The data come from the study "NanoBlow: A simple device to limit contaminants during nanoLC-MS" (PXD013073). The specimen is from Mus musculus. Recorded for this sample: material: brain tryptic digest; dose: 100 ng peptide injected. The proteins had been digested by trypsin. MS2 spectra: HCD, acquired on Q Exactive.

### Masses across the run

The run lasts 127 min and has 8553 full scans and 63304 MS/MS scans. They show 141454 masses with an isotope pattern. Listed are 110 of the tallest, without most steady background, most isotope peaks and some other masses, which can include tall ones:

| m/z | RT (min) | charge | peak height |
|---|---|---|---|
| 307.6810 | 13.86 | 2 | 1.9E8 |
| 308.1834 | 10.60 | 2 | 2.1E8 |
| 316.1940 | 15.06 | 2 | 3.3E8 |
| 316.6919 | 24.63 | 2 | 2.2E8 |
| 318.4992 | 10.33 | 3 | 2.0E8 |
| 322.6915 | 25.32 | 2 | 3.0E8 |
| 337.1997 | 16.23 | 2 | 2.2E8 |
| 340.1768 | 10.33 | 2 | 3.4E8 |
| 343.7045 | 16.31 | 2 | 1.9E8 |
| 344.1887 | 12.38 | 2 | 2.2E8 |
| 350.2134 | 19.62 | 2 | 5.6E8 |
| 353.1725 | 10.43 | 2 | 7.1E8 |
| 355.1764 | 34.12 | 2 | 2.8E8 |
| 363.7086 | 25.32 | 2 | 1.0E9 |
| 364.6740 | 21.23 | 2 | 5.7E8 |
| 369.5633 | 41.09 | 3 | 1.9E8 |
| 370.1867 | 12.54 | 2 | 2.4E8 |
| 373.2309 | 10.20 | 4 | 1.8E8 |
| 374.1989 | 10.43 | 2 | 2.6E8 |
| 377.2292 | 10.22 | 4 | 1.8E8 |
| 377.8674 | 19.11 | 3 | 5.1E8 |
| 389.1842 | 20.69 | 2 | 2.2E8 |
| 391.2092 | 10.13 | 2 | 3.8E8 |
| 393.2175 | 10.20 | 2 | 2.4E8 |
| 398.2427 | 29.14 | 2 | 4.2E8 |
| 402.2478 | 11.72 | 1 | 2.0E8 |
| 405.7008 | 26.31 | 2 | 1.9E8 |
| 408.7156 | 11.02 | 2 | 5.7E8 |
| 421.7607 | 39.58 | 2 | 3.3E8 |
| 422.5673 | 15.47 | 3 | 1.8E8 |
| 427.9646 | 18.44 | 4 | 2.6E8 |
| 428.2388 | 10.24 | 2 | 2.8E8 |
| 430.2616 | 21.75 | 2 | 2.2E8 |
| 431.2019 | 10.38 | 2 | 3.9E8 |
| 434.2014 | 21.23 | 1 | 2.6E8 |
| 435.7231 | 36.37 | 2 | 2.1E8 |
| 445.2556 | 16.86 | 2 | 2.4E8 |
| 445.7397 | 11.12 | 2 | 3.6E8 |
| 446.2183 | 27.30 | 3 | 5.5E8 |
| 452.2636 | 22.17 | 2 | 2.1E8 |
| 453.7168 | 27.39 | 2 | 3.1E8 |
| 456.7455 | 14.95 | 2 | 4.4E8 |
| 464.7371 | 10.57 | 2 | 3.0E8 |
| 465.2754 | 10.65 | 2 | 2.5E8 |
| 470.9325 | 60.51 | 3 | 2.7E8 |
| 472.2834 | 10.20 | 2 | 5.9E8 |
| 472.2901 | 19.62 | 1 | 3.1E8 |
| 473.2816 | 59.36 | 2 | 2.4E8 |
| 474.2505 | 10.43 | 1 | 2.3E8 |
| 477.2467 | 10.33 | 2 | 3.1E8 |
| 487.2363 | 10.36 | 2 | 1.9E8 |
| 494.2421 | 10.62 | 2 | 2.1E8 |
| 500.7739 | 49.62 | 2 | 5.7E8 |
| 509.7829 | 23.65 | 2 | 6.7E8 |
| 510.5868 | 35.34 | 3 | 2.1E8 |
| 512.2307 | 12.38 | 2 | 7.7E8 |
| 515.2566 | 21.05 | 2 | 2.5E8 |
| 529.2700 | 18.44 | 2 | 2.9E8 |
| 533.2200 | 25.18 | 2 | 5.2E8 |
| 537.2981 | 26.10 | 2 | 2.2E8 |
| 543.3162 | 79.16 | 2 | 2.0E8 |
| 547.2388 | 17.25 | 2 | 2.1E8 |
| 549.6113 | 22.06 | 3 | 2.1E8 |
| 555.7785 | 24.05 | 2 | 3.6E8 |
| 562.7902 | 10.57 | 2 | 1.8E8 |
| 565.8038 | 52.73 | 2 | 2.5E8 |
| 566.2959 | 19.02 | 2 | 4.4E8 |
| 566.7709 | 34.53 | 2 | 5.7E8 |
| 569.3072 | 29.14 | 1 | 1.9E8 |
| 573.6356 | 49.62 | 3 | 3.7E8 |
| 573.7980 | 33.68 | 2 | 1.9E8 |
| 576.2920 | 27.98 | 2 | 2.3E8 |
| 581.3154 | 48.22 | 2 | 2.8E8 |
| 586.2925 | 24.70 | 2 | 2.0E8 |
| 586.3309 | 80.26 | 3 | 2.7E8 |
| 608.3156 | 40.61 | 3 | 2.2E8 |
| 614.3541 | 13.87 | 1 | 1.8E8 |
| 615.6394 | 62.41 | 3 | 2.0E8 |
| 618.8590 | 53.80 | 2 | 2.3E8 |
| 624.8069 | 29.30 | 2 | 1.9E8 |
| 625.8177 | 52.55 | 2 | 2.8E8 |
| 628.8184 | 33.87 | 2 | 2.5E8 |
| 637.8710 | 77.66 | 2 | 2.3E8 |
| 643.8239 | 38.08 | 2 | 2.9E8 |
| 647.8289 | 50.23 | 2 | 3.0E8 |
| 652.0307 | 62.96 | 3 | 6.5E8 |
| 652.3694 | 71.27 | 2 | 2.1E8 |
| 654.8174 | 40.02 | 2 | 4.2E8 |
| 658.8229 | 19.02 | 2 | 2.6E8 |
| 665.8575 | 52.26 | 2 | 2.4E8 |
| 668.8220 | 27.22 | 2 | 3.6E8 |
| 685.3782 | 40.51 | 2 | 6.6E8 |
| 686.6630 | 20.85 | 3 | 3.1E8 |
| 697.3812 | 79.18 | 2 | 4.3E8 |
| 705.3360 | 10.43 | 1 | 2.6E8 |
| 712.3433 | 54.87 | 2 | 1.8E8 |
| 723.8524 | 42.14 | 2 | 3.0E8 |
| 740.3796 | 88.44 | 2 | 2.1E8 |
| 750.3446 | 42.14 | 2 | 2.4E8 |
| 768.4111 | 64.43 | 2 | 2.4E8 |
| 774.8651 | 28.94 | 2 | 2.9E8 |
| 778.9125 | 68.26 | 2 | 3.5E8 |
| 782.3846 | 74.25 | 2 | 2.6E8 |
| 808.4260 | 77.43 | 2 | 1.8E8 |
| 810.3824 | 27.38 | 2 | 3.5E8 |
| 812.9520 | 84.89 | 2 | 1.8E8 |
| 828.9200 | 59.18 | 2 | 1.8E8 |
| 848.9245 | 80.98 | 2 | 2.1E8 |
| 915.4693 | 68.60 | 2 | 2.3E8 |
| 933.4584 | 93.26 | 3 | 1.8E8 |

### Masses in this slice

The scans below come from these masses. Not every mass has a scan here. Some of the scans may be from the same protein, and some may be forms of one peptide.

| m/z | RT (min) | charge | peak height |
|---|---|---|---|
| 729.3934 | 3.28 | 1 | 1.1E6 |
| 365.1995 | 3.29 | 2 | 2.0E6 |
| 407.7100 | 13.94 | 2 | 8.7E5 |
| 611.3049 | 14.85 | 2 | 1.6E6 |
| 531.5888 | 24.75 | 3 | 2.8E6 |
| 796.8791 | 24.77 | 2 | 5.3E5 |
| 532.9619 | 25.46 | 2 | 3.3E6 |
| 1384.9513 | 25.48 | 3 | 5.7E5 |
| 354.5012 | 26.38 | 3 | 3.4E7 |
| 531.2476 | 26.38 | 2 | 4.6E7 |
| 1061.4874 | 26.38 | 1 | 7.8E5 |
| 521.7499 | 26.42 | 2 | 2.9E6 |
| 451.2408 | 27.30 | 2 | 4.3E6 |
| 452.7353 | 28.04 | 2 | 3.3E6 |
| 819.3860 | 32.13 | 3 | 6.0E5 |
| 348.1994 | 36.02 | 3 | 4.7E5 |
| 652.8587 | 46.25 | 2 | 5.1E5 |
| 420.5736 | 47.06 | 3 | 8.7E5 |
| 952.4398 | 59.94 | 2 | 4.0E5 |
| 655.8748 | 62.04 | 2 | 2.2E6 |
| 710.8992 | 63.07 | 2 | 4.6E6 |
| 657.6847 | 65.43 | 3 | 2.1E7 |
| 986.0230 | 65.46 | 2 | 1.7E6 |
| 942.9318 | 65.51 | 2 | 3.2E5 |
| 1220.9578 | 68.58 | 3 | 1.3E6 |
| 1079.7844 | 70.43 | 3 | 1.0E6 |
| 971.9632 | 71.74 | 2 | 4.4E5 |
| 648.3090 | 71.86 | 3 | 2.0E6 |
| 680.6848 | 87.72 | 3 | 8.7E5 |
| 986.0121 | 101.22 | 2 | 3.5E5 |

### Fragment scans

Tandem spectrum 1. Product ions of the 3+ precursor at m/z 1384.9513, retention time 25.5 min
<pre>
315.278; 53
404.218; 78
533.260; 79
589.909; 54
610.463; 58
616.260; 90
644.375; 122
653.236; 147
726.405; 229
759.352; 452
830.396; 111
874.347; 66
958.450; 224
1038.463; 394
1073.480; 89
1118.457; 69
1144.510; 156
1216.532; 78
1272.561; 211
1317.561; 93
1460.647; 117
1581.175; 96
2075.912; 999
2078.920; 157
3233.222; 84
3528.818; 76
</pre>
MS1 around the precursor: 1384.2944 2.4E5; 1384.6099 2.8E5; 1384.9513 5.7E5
Peak labels: no assignments
Ranking: no reliable match

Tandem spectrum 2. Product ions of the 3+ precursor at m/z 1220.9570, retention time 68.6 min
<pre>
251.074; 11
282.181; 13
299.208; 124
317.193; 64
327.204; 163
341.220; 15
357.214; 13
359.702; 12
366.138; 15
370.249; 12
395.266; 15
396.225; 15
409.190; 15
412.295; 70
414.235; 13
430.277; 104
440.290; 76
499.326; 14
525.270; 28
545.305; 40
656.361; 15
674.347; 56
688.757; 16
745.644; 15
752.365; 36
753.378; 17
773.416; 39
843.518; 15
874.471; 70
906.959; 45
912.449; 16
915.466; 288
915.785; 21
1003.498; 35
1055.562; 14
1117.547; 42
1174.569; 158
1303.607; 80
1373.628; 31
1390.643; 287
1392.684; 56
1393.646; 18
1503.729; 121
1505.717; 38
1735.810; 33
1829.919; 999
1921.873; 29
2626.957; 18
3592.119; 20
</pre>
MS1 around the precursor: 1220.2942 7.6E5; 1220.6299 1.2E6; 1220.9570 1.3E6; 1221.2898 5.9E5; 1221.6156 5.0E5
Peak labels: no assignments
Ranking: unidentified

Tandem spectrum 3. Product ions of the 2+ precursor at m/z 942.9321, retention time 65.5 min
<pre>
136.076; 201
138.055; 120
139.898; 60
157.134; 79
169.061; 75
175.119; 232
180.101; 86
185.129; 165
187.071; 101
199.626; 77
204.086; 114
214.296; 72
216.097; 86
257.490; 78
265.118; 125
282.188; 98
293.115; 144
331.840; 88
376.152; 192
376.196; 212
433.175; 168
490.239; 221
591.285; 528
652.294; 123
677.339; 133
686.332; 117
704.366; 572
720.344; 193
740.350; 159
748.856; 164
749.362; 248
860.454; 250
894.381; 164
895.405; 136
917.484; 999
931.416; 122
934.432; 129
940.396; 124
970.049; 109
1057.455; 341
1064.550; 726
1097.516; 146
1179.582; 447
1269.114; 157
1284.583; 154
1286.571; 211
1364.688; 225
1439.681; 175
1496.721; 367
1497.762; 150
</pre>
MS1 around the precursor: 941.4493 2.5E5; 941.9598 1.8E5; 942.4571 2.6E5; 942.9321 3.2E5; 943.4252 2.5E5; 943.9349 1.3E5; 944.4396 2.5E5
Peak labels:
y1: 175.119
y3: 376.196
y4: 490.239
y5: 591.285
y6: 704.366
y8: 860.454
y9: 917.484
y10: 1064.550
y11: 1179.582
y13: 1439.681
y13 2+: 720.344
y14: 1496.721
y14 2+: 748.856
y14-NH3 2+: 740.350
int(GE-H2O): 169.061
int(GE): 187.071
int(TN): 216.097
int(PYD): 376.152
int(GPYD): 433.175
imm Y: 136.076
y14 2+ M+1: 749.362
Ranking:
* SDGEGPYDFGGVLTNSNR [high]
Source protein: Protein SCAI (Scai, Q8C8N2)

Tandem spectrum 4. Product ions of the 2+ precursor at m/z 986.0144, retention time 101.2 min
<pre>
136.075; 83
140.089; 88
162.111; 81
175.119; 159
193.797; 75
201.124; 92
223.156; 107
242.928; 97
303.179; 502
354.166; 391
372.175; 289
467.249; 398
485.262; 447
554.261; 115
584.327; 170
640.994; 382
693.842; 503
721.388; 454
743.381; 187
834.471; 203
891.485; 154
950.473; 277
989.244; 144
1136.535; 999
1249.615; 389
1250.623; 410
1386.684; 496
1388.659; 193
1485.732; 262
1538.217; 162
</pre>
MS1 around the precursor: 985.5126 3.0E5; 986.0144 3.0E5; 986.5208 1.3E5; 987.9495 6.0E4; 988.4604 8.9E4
Peak labels:
y1: 175.119
y3: 303.179
y9: 950.473
y11: 1136.535
y12: 1249.615
y13: 1386.684
y13 2+: 693.842
y14: 1485.732
y14 2+: 743.381
imm Y: 136.075
y12 M+1: 1250.623
Ranking:
* LASTLVHLGEYQAAVDGAR [fairly high]
Source protein: Clathrin heavy chain 1 (Cltc, Q68FD5)

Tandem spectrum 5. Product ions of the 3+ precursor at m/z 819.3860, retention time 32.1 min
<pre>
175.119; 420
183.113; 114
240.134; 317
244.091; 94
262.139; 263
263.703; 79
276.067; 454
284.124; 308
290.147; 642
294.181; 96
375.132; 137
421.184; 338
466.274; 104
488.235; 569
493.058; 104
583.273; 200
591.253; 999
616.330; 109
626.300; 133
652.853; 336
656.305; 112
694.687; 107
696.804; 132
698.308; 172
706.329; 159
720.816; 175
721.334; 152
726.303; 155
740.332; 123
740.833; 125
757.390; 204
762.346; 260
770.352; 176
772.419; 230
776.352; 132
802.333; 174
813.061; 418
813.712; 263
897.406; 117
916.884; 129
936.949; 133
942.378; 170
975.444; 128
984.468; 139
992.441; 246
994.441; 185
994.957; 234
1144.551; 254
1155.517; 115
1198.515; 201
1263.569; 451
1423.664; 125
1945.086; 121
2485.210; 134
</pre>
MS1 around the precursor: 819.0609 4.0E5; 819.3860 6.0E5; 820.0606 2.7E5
Peak labels: no assignments
Ranking: no peptide assigned

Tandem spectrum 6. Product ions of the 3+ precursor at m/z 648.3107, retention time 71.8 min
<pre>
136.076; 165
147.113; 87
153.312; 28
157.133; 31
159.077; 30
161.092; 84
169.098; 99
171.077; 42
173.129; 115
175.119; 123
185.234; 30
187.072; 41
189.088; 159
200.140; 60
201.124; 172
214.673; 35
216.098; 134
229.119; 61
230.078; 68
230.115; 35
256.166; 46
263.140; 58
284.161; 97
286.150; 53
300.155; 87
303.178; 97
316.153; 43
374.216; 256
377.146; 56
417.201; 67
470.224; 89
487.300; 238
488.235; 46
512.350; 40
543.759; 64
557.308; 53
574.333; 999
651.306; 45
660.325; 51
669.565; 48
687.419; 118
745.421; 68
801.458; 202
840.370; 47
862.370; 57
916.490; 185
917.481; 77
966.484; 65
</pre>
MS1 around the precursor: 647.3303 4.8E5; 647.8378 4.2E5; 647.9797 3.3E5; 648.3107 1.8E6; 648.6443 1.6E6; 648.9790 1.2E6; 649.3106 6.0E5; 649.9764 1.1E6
Peak labels:
y1: 175.119
y2: 303.178
y3: 374.216
y4: 487.300
y5: 574.333
y6: 687.419
y7: 801.458
y8: 916.490
b2: 189.088
b4: 417.201
b5: 488.235
b6: 651.306
y2-NH3: 286.150
y5-NH3: 557.308
b2-H2O: 171.077
b3-H2O: 284.161
b5-H2O: 470.224
b8-H2O: 862.370
a2: 161.092
int(DA-CO): 159.077
int(SI-CO): 173.129
int(DA): 187.072
int(SI): 201.124
int(ID): 229.119
int(DN): 230.078
int(IDA): 300.155
int(SID): 316.153
int(DNF): 377.146
imm Y: 136.076
Ranking:
* TSIDAYDNFDNISLAQR [high]
Source protein: Clathrin heavy chain 1 (Cltc, Q68FD5)

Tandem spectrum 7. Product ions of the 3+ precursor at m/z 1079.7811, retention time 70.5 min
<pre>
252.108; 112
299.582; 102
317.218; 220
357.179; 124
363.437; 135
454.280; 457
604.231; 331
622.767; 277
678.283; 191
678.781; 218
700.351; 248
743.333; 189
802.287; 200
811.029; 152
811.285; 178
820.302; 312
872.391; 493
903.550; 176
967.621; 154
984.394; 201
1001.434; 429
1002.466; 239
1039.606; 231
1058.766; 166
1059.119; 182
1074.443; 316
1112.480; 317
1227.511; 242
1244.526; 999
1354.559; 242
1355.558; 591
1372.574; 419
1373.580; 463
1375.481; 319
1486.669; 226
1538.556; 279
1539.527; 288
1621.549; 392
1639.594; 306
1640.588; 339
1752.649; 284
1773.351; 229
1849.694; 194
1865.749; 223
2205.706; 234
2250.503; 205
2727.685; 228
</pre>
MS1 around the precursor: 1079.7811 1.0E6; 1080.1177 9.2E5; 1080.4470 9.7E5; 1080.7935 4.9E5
Peak labels:
y3: 317.218
y4: 454.280
y6: 700.351
y8: 872.391
y9: 1001.434
y11: 1244.526
y11 2+: 622.767
y12: 1372.574
y13 2+: 743.333
b5: 604.231
b12: 1375.481
b13: 1538.556
b14: 1639.594
b14 2+: 820.302
b15: 1752.649
b16: 1865.749
y9-NH3: 984.394
y10-NH3: 1112.480
y11-NH3: 1227.511
y12-H2O: 1354.559
y12-NH3: 1355.558
y12-NH3 2+: 678.283
b14-H2O: 1621.549
b14-H2O 2+: 811.285
int(LQD): 357.179
y12-NH3 2+ M+1: 678.781
y12 M+1: 1373.580
b14 M+1: 1640.588
Ranking:
* [-17.0265]-QEFDTM[+15.9949]EDHAGDYTLLQDQEGDMDHGLK [fairly high]
Source protein: Microtubule-associated protein tau (Mapt, P10637)

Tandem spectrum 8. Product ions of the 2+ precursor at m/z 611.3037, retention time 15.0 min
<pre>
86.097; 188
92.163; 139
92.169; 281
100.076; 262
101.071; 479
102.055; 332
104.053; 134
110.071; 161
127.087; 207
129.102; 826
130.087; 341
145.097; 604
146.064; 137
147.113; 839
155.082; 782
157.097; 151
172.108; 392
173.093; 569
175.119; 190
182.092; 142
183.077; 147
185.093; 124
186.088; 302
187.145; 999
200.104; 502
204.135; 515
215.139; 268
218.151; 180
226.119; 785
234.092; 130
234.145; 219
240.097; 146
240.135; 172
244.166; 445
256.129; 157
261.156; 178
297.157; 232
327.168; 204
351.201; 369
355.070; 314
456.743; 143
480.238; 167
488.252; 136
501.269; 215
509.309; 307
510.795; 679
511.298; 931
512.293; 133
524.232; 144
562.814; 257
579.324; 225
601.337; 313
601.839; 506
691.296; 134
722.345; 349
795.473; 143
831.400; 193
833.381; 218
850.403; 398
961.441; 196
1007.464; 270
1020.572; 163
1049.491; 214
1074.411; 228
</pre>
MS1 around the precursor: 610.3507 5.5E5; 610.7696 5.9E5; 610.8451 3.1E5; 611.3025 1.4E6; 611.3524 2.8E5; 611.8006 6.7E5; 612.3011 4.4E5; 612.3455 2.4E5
Peak labels:
y1: 147.113
y2: 204.135
y3: 351.201
y4: 480.238
y6: 722.345
y7: 850.403
y9: 1049.491
b2: 173.093
y1-H2O: 129.102
y1-NH3: 130.087
y7-NH3: 833.381
y8-NH3: 961.441
b2-H2O: 155.082
b3-H2O: 226.119
a2: 145.097
imm Q: 101.071
imm E: 102.055
Ranking:
* ATAQQNQEFGK [high]
Source protein: 182 kDa tankyrase-1-binding protein (Tnks1bp1, P58871)

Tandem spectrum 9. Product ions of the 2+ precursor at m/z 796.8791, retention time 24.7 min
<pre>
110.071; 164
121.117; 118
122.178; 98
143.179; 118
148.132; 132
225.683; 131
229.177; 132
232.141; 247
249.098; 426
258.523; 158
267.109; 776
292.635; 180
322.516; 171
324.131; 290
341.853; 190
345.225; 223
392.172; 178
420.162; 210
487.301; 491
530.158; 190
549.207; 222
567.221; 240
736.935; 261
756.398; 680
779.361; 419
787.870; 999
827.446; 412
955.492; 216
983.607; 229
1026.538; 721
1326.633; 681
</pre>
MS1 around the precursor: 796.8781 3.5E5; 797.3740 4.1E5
Peak labels:
y2: 232.141
y3: 345.225
y5: 487.301
y8: 756.398
y9: 827.446
y10: 955.492
y11: 1026.538
y14: 1326.633
b2: 267.109
b3: 324.131
b5: 567.221
b2-H2O: 249.098
b4-H2O: 420.162
b5-H2O: 549.207
precursor-H2O 2+: 787.870
imm H: 110.071
Ranking:
* EHGNEAQAGPDAALGR [high]
Source protein: a variant or close relative of 3'(2'),5'-bisphosphate nucleotidase 1 (Bpnt1, Q9Z0S1)

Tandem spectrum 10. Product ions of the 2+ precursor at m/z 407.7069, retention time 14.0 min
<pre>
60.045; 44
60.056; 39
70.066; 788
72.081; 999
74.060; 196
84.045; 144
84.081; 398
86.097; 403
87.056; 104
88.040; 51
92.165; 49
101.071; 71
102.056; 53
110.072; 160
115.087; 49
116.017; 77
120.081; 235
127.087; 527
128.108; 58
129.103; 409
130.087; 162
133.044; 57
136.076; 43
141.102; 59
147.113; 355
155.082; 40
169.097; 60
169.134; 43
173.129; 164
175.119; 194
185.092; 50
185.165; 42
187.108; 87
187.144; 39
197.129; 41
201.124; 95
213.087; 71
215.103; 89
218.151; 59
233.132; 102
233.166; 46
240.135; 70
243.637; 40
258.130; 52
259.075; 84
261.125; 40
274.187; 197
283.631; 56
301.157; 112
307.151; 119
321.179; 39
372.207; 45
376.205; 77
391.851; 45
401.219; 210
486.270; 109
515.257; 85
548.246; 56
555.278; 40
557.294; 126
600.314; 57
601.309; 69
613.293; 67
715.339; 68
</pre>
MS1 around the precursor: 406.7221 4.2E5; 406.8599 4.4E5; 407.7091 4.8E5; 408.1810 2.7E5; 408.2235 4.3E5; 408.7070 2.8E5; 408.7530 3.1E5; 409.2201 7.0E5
Peak labels:
y1: 175.119
y2: 274.187
y4: 486.270
y4 2+: 243.637
y5: 600.314
y6: 715.339
b2: 215.103
a2: 187.108
a3: 301.157
imm P: 70.066
imm V: 72.081
imm N: 87.056
imm D: 88.040
Ranking:
* VDNPDVR [high]
Source protein: Hepatoma-derived growth factor-related protein 2 (Hdgfl2, Q3UMU9)

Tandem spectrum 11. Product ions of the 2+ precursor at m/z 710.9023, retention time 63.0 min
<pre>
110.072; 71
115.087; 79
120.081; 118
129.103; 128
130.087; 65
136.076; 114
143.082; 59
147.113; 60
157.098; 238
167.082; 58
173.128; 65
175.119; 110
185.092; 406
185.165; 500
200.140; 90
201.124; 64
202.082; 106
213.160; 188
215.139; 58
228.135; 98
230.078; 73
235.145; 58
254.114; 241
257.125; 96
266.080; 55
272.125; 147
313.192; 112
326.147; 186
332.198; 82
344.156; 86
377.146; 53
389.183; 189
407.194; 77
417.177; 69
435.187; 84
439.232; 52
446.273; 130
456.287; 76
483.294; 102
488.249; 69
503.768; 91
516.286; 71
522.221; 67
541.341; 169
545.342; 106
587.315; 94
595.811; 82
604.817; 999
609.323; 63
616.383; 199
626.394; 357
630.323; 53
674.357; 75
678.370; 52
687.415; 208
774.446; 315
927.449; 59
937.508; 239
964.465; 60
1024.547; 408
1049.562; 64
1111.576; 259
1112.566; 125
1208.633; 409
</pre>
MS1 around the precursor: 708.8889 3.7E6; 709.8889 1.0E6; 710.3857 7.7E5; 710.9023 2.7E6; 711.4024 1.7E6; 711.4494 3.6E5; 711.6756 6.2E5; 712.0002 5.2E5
Peak labels:
y1: 175.119
y4: 446.273
y5: 545.342
y6: 616.383
y7: 687.415
y8: 774.446
y9: 937.508
y10: 1024.547
y11: 1111.576
y12: 1208.633
y12 2+: 604.817
b2: 213.160
y10-H2O 2+: 503.768
y12-H2O 2+: 595.811
a2: 185.165
int(AA-CO): 115.087
int(AA): 143.082
int(PS-CO): 157.098
int(PS-H2O): 167.082
int(SL-CO): 173.128
int(PS): 185.092
int(SL): 201.124
int(PSS-H2O): 254.114
int(PSS): 272.125
int(PSSY): 435.187
int(PSSYS): 522.221
imm Y: 136.076
Ranking:
* LVPSSYSAAVASLR [high]
Source protein: Calcium-transporting ATPase (Atp2b4, E9Q828)

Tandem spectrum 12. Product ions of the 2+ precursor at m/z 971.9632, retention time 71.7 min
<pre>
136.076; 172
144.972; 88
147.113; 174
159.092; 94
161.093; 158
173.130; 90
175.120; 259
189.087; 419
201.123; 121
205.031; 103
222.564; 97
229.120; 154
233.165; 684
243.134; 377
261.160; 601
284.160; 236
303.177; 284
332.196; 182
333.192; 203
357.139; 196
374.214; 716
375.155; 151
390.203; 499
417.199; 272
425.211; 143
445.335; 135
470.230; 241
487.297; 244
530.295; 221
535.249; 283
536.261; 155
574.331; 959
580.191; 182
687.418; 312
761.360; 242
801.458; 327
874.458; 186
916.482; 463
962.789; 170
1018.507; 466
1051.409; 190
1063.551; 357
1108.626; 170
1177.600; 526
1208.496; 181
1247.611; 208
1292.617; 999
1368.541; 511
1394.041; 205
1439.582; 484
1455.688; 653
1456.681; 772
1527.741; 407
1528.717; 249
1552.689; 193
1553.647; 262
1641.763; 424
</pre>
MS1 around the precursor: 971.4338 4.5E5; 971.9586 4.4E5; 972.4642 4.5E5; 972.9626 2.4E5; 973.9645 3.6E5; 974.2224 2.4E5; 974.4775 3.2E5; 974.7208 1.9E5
Same neutral mass as scan 6, in a different charge state and at about the same time. The peaks in common include scan 6's y1, y2, y3, y4, y5, y6, y7 and y8.
Peak labels:
y1: 175.120
y2: 303.177
y3: 374.214
y4: 487.297
y5: 574.331
y6: 687.418
y7: 801.458
y8: 916.482
y9: 1063.551
y10: 1177.600
y11: 1292.617
y12: 1455.688
y14: 1641.763
b2: 189.087
b4: 417.199
b3-H2O: 284.160
b5-H2O: 470.230
b13-NH3: 1439.582
b14-NH3: 1552.689
a2: 161.093
int(SI-CO): 173.130
int(SI): 201.123
int(ID): 229.120
imm Y: 136.076
y12 M+1: 1456.681
Ranking:
* TSIDAYDNFDNISLAQR [high]
Source protein: Clathrin heavy chain 1 (Cltc, Q68FD5)

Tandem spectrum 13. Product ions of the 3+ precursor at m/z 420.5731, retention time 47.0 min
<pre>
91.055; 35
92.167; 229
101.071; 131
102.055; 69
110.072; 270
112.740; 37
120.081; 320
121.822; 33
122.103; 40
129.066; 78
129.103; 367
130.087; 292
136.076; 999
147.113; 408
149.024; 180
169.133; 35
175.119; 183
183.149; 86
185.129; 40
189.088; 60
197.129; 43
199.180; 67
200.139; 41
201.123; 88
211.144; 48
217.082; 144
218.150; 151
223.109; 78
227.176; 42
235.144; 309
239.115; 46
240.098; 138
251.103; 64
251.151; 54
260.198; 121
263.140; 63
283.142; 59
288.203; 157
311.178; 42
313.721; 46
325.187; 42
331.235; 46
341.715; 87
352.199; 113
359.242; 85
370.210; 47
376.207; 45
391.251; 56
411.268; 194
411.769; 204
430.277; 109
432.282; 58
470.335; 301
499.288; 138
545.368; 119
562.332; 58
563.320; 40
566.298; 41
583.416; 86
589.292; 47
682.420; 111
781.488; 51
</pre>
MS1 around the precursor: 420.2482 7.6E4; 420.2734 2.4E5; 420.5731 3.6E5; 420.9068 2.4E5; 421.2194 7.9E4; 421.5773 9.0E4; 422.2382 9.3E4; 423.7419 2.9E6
Peak labels:
y1: 147.113
y2: 218.150
y3: 331.235
y4: 432.282
y5: 545.368
y6: 682.420
y6 2+: 341.715
y7: 781.488
y7 2+: 391.251
y9 2+: 499.288
b2: 263.140
y1-H2O: 129.103
y1-NH3: 130.087
y2-H2O: 200.139
y2-NH3: 201.123
a2: 235.144
int(LA): 185.129
int(SE-CO): 189.088
int(SE): 217.082
int(YS-CO): 223.109
int(YS): 251.103
int(HL): 251.151
int(HLT): 352.199
imm E: 102.055
imm H: 110.072
imm Y: 136.076
Ranking:
* VYSEVHLTLAK [high]
Source protein: Synaptopodin (Synpo, Q8CC35)

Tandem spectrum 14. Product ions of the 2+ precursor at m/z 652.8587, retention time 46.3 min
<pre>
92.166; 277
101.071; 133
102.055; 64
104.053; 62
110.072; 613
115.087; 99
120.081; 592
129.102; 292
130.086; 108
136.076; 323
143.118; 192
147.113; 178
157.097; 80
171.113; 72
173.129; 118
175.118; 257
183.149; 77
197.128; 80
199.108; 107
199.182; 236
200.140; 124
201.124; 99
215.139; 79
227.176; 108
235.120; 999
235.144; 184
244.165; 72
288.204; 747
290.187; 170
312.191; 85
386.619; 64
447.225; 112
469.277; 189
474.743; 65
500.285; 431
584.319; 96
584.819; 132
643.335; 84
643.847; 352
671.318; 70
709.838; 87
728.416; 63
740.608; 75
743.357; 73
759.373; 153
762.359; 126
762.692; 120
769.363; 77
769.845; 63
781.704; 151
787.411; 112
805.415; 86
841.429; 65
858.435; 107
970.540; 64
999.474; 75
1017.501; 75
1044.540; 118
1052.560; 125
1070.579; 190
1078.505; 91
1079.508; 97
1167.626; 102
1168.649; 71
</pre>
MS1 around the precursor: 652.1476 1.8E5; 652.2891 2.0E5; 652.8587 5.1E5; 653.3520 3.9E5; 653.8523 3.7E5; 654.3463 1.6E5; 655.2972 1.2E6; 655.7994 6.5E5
Peak labels:
y1: 175.118
y2: 288.204
y4: 500.285
y6: 743.357
y9: 1070.579
y10: 1167.626
y10 2+: 584.319
b2: 235.120
b7: 805.415
b9: 1017.501
y9-H2O: 1052.560
b7-H2O: 787.411
b9-H2O: 999.474
precursor-H2O 2+: 643.847
int(PT-CO): 171.113
int(TL-H2O): 197.128
int(PT): 199.108
int(LL-CO): 199.182
int(TL): 215.139
int(LL): 227.176
int(PTL): 312.191
imm Q: 101.071
imm H: 110.072
y10 2+ M+1: 584.819
Ranking:
* HPTLLQDPDLR [high]
Source protein: Sorting nexin-2 (Snx2, Q9CWK8)

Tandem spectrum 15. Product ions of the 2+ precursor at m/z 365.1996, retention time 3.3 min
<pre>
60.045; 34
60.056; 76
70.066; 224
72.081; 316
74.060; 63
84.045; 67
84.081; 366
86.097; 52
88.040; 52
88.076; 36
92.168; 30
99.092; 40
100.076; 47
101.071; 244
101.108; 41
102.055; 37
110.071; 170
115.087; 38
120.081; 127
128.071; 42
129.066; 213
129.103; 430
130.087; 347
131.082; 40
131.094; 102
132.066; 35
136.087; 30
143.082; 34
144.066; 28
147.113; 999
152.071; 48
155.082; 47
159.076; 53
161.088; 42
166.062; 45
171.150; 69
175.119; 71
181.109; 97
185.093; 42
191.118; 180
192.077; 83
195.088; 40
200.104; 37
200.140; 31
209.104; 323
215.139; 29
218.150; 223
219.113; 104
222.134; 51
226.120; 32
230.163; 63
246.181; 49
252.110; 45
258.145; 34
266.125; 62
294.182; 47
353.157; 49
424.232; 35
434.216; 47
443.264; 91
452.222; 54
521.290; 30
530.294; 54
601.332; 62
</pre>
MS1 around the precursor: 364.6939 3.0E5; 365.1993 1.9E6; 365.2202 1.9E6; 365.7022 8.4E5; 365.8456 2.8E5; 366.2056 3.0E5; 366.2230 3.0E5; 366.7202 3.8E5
Peak labels:
y1: 147.113
y4: 443.264
y4 2+: 222.134
y5: 530.294
y6: 601.332
b2: 129.066
b3: 200.104
y1-H2O: 129.103
y1-NH3: 130.087
y2-NH3: 258.145
a2: 101.071
imm S: 60.045
imm P: 70.066
imm Q-NH3: 84.045
imm K-NH3: 84.081
imm K: 101.108
Ranking:
* GAASPAQK [fairly high]
Source protein: Microtubule-associated protein tau (Mapt, P10637)

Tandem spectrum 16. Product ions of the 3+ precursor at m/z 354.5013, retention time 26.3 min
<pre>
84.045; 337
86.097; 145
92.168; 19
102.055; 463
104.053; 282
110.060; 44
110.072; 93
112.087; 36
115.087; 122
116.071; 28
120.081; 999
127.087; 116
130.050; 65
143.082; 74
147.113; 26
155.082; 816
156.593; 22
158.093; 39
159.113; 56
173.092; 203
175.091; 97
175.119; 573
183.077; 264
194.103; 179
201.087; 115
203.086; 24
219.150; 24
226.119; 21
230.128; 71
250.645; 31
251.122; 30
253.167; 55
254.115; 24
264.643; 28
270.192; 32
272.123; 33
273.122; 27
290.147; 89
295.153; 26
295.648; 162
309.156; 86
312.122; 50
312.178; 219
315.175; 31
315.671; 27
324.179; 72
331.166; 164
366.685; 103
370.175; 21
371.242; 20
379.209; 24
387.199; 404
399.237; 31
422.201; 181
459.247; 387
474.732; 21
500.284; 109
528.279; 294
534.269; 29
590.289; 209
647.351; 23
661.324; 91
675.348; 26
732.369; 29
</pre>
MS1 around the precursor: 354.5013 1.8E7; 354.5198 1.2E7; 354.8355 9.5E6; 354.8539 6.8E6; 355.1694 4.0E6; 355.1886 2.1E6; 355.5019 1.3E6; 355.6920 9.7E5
Peak labels:
y1: 175.119
y2: 312.178
y2 2+: 156.593
y3: 459.247
y3 2+: 230.128
y4: 590.289
y4 2+: 295.648
y5: 661.324
y5 2+: 331.166
y6: 732.369
y6 2+: 366.685
b2: 201.087
y1-NH3: 158.093
y2-NH3: 295.153
y7-H2O 2+: 422.201
b2-H2O: 183.077
b3-H2O: 312.122
a1: 102.055
a2: 173.092
int(AA-CO): 115.087
int(AA): 143.082
int(AM-CO): 175.091
int(AM): 203.086
int(AEA-H2O): 254.115
int(AEA): 272.123
imm E-H2O: 84.045
imm M: 104.053
imm H: 110.072
imm R-NH3: 112.087
imm F: 120.081
Ranking:
* EAEAAMFHR [high]
Source protein: a variant or close relative of Pyruvate kinase PKM (Pkm, P52480)

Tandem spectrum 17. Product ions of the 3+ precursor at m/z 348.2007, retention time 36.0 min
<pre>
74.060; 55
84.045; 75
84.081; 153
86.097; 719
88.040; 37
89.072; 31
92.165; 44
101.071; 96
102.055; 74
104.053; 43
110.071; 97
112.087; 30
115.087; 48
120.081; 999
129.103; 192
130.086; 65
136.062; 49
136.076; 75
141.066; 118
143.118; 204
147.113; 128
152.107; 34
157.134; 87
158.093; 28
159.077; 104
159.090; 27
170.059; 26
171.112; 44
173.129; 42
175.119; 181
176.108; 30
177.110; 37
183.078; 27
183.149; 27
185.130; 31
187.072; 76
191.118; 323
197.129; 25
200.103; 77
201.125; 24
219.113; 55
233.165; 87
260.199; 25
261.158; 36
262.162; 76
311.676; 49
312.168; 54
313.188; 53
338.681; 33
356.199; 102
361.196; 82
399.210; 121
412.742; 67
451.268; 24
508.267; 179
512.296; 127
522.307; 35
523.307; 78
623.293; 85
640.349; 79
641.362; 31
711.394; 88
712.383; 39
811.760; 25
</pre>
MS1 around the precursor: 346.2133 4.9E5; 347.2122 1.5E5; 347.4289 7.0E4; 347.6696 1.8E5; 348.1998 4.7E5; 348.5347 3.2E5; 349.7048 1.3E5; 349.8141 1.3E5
Peak labels:
y1: 175.119
y3: 399.210
y4: 512.296
y5: 640.349
y6: 711.394
y6 2+: 356.199
y7 2+: 412.742
b2: 219.113
y1-NH3: 158.093
y5-H2O 2+: 311.676
y5-NH3 2+: 312.168
a2: 191.118
int(LA-CO): 157.134
int(LA): 185.130
int(AQ): 200.103
int(FL-CO): 233.165
int(FL): 261.158
int(LAQ): 313.188
imm Q-NH3: 84.045
imm L/I: 86.097
imm Q: 101.071
imm H: 110.071
imm R-NH3: 112.087
imm F: 120.081
Ranking:
* AFLAQIHSR [high]
Source protein: Dystrobrevin alpha (Dtna, Q9D2N4)

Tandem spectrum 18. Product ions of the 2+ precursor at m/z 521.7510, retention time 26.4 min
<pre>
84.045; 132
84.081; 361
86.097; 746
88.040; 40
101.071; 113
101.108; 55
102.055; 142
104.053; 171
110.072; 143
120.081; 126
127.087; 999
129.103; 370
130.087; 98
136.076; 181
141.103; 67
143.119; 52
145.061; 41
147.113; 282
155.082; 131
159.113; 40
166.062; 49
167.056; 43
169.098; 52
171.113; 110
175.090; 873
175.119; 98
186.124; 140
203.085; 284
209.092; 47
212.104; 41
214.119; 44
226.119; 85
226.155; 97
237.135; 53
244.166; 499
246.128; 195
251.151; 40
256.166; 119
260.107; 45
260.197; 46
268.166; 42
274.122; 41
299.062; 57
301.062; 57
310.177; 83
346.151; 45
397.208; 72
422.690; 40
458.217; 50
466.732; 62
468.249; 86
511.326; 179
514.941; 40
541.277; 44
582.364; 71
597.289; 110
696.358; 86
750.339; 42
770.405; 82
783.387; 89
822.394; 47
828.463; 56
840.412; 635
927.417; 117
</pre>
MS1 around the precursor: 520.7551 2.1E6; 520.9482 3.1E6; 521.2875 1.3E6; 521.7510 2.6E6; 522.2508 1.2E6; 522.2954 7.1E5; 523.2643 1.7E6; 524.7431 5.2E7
Peak labels:
y1: 147.113
y2: 310.177
y3: 397.208
y4: 468.249
y5: 597.289
y6: 696.358
y7: 783.387
y8: 840.412
b2: 203.085
b3: 260.107
y1-H2O: 129.103
y1-NH3: 130.087
y8-H2O: 822.394
a2: 175.090
imm E-H2O: 84.045
imm K-NH3: 84.081
imm K: 101.108
imm E: 102.055
imm M: 104.053
imm Y: 136.076
Ranking:
* AMGSVEASYK [high]
Source protein: a variant or close relative of Pyruvate kinase PKM (Pkm, P52480)

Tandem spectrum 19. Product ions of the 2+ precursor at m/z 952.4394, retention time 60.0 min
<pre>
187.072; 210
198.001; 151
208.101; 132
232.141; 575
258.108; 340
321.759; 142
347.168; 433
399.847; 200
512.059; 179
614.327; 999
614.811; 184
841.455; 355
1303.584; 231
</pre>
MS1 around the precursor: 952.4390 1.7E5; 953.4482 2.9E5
Peak labels:
y2: 232.141
y3: 347.168
y6: 614.327
y9: 841.455
b2: 187.072
b3: 258.108
Ranking:
* GEAIETDDTMGGIPAVN[+0.9840]GR [fairly high]
Source protein: Phosphatidylinositol 4-phosphate 5-kinase type-1 gamma (Pip5k1c, O70161)

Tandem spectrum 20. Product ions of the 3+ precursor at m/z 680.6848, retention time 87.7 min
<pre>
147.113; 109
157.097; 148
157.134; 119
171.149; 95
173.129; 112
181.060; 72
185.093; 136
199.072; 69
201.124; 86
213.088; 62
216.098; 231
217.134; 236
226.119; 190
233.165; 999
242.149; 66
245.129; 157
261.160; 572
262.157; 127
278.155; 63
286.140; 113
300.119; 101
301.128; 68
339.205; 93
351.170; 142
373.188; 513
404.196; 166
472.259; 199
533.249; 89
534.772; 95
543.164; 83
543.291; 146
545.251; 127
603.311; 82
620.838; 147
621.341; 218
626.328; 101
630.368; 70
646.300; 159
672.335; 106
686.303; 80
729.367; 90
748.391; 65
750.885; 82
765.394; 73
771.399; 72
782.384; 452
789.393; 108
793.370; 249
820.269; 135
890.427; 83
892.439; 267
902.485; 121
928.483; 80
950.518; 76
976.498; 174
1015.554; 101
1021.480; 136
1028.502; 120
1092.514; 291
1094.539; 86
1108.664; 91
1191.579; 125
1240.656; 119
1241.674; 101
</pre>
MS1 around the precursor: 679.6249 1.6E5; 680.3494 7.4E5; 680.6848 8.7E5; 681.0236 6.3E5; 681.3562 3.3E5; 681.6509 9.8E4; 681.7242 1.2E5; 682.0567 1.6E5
Peak labels:
y1: 147.113
y2: 261.160
y5: 626.328
y6: 789.393
y7: 902.485
y8: 1015.554
y10: 1241.674
y10 2+: 621.341
y16 2+: 928.483
b2: 185.093
b3: 300.119
b7: 686.303
b16 2+: 890.427
a2: 157.097
int(GLD): 286.140
Ranking:
* SPDTGLDLPQ[+0.9840]LLYHVENK [low]
* SPDTGLDLPQLLYHVENK with an M+1 precursor [very low]
Either deamidation, or the instrument picked a heavier isotope.
Source protein: Inositol polyphosphate 1-phosphatase (Inpp1, P49442)
Another precursor seems to contribute: FLSQPFQVAEVFTGHM[+15.9949]GK/3 at m/z 680.34, with y3 351.170, y5 545.251, y6 646.300, y7 793.370, y8 892.439, y9 1021.480, y10 1092.514

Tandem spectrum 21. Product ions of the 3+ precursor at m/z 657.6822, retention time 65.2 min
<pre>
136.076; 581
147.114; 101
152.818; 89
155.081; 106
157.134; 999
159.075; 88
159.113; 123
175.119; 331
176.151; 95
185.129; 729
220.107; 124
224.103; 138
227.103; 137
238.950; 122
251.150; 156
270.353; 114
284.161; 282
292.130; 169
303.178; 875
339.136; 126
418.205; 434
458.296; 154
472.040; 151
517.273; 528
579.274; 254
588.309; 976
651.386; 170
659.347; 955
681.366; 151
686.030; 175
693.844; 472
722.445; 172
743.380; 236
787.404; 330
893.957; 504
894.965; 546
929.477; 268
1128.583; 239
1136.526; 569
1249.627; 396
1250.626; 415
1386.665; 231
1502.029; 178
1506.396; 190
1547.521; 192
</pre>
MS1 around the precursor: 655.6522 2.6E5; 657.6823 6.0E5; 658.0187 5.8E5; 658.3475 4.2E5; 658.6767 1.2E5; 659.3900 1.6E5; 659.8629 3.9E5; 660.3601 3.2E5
The same neutral mass as scan 4, in a different charge state, but 36 min earlier. Shared peaks include scan 4's y1, y3, y11, y12, y13, y13 2+ and y14 2+.
Peak labels:
y1: 175.119
y3: 303.178
y4: 418.205
y5: 517.273
y6: 588.309
y7: 659.347
y8: 787.404
y11: 1136.526
y12: 1249.627
y13: 1386.665
y13 2+: 693.844
y14 2+: 743.380
y17 2+: 893.957
y18 2+: 929.477
b2: 185.129
a2: 157.134
int(AS): 159.075
int(HL): 251.150
int(YQ): 292.130
imm Y: 136.076
y12 M+1: 1250.626
Ranking:
* LASTLVHLGEYQAAVDGAR [high]
Source protein: Clathrin heavy chain 1 (Cltc, Q68FD5)

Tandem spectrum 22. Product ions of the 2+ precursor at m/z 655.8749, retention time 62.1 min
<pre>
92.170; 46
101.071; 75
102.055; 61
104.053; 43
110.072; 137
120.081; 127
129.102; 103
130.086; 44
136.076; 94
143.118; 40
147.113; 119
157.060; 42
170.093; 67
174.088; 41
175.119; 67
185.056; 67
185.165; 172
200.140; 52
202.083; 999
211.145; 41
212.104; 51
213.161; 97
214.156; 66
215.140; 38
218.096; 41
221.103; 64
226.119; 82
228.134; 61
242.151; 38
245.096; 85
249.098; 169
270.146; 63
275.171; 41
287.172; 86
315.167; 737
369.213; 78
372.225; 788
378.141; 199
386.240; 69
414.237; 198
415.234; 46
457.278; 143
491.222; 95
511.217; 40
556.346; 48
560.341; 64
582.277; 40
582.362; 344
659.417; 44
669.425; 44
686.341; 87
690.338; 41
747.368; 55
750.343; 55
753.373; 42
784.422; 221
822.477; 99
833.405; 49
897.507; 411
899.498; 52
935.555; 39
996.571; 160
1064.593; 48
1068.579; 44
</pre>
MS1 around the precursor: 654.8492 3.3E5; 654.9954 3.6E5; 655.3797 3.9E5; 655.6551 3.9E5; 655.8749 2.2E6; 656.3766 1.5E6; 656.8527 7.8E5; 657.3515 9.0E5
Peak labels:
y1: 147.113
y3: 275.171
y4: 372.225
y6: 582.362
y8: 784.422
y9: 897.507
y10: 996.571
b2: 202.083
b3: 315.167
b4: 414.237
y1-H2O: 129.102
y1-NH3: 130.086
y2-H2O: 200.140
b2-NH3: 185.056
a2: 174.088
a3: 287.172
a4: 386.240
int(LV-CO): 185.165
int(PI): 211.145
int(LV): 213.161
int(PGA): 226.119
int(NL): 228.134
Ranking:
* SNLVISDPIPGAK [fairly high]
* AKDVLAKFQYK [very low]
More than one peptide fits the precursor and some of the fragments.
Source protein: BAR/IMD domain-containing adapter protein 2 (Baiap2, Q8BKX1)

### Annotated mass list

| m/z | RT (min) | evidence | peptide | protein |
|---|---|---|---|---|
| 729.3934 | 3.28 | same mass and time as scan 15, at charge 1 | GAASPAQK | Mapt |
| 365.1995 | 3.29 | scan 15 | GAASPAQK | Mapt |
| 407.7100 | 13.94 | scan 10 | VDNPDVR | Hdgfl2 |
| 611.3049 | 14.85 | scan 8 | ATAQQNQEFGK | Tnks1bp1 |
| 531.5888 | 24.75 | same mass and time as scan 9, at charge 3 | EHGNEAQAGPDAALGR | a variant or close relative of Bpnt1 |
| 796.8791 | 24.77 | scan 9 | EHGNEAQAGPDAALGR | a variant or close relative of Bpnt1 |
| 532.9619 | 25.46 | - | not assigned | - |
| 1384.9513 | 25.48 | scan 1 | not assigned | - |
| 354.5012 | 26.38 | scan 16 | EAEAAMFHR | a variant or close relative of Pkm |
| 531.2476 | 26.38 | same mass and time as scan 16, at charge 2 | EAEAAMFHR | a variant or close relative of Pkm |
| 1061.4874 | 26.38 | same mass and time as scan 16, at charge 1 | EAEAAMFHR | a variant or close relative of Pkm |
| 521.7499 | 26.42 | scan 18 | AMGSVEASYK | a variant or close relative of Pkm |
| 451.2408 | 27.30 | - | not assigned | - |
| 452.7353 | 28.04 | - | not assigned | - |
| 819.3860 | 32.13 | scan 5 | not assigned | - |
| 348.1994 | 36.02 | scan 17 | AFLAQIHSR | Dtna |
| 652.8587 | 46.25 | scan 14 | HPTLLQDPDLR | Snx2 |
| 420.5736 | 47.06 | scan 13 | VYSEVHLTLAK | Synpo |
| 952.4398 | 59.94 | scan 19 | GEAIETDDTMGGIPAVN[+0.9840]GR | Pip5k1c |
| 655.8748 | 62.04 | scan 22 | SNLVISDPIPGAK | Baiap2 |
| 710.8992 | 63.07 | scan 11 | LVPSSYSAAVASLR | Atp2b4 |
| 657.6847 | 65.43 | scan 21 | LASTLVHLGEYQAAVDGAR | Cltc |
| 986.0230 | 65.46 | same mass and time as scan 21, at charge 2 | LASTLVHLGEYQAAVDGAR | Cltc |
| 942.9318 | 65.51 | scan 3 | SDGEGPYDFGGVLTNSNR | Scai |
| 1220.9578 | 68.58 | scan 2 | not assigned | - |
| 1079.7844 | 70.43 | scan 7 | [-17.0265]-QEFDTM[+15.9949]EDHAGDYTLLQDQEGDMDHGLK | Mapt |
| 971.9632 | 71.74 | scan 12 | TSIDAYDNFDNISLAQR | Cltc |
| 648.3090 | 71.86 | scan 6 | TSIDAYDNFDNISLAQR | Cltc |
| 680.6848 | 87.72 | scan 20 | SPDTGLDLPQ[+0.9840]LLYHVENK (uncertain) | Inpp1 |
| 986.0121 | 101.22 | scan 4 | LASTLVHLGEYQAAVDGAR | Cltc |

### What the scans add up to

- Scans 4, 6, 12 and 21: 2 peptides of Clathrin heavy chain 1 (Cltc, Q68FD5). These scans cover residues 1227-1245 and 1482-1498 of its 1675 residues.
- Scans 7 and 15: 2 peptides of Microtubule-associated protein tau (Mapt, P10637). These scans cover residues 6-33 and 448-455 of its 733 residues.
- Scans 16 and 18: 2 peptides of Pyruvate kinase PKM (Pkm, P52480) or of its close relatives.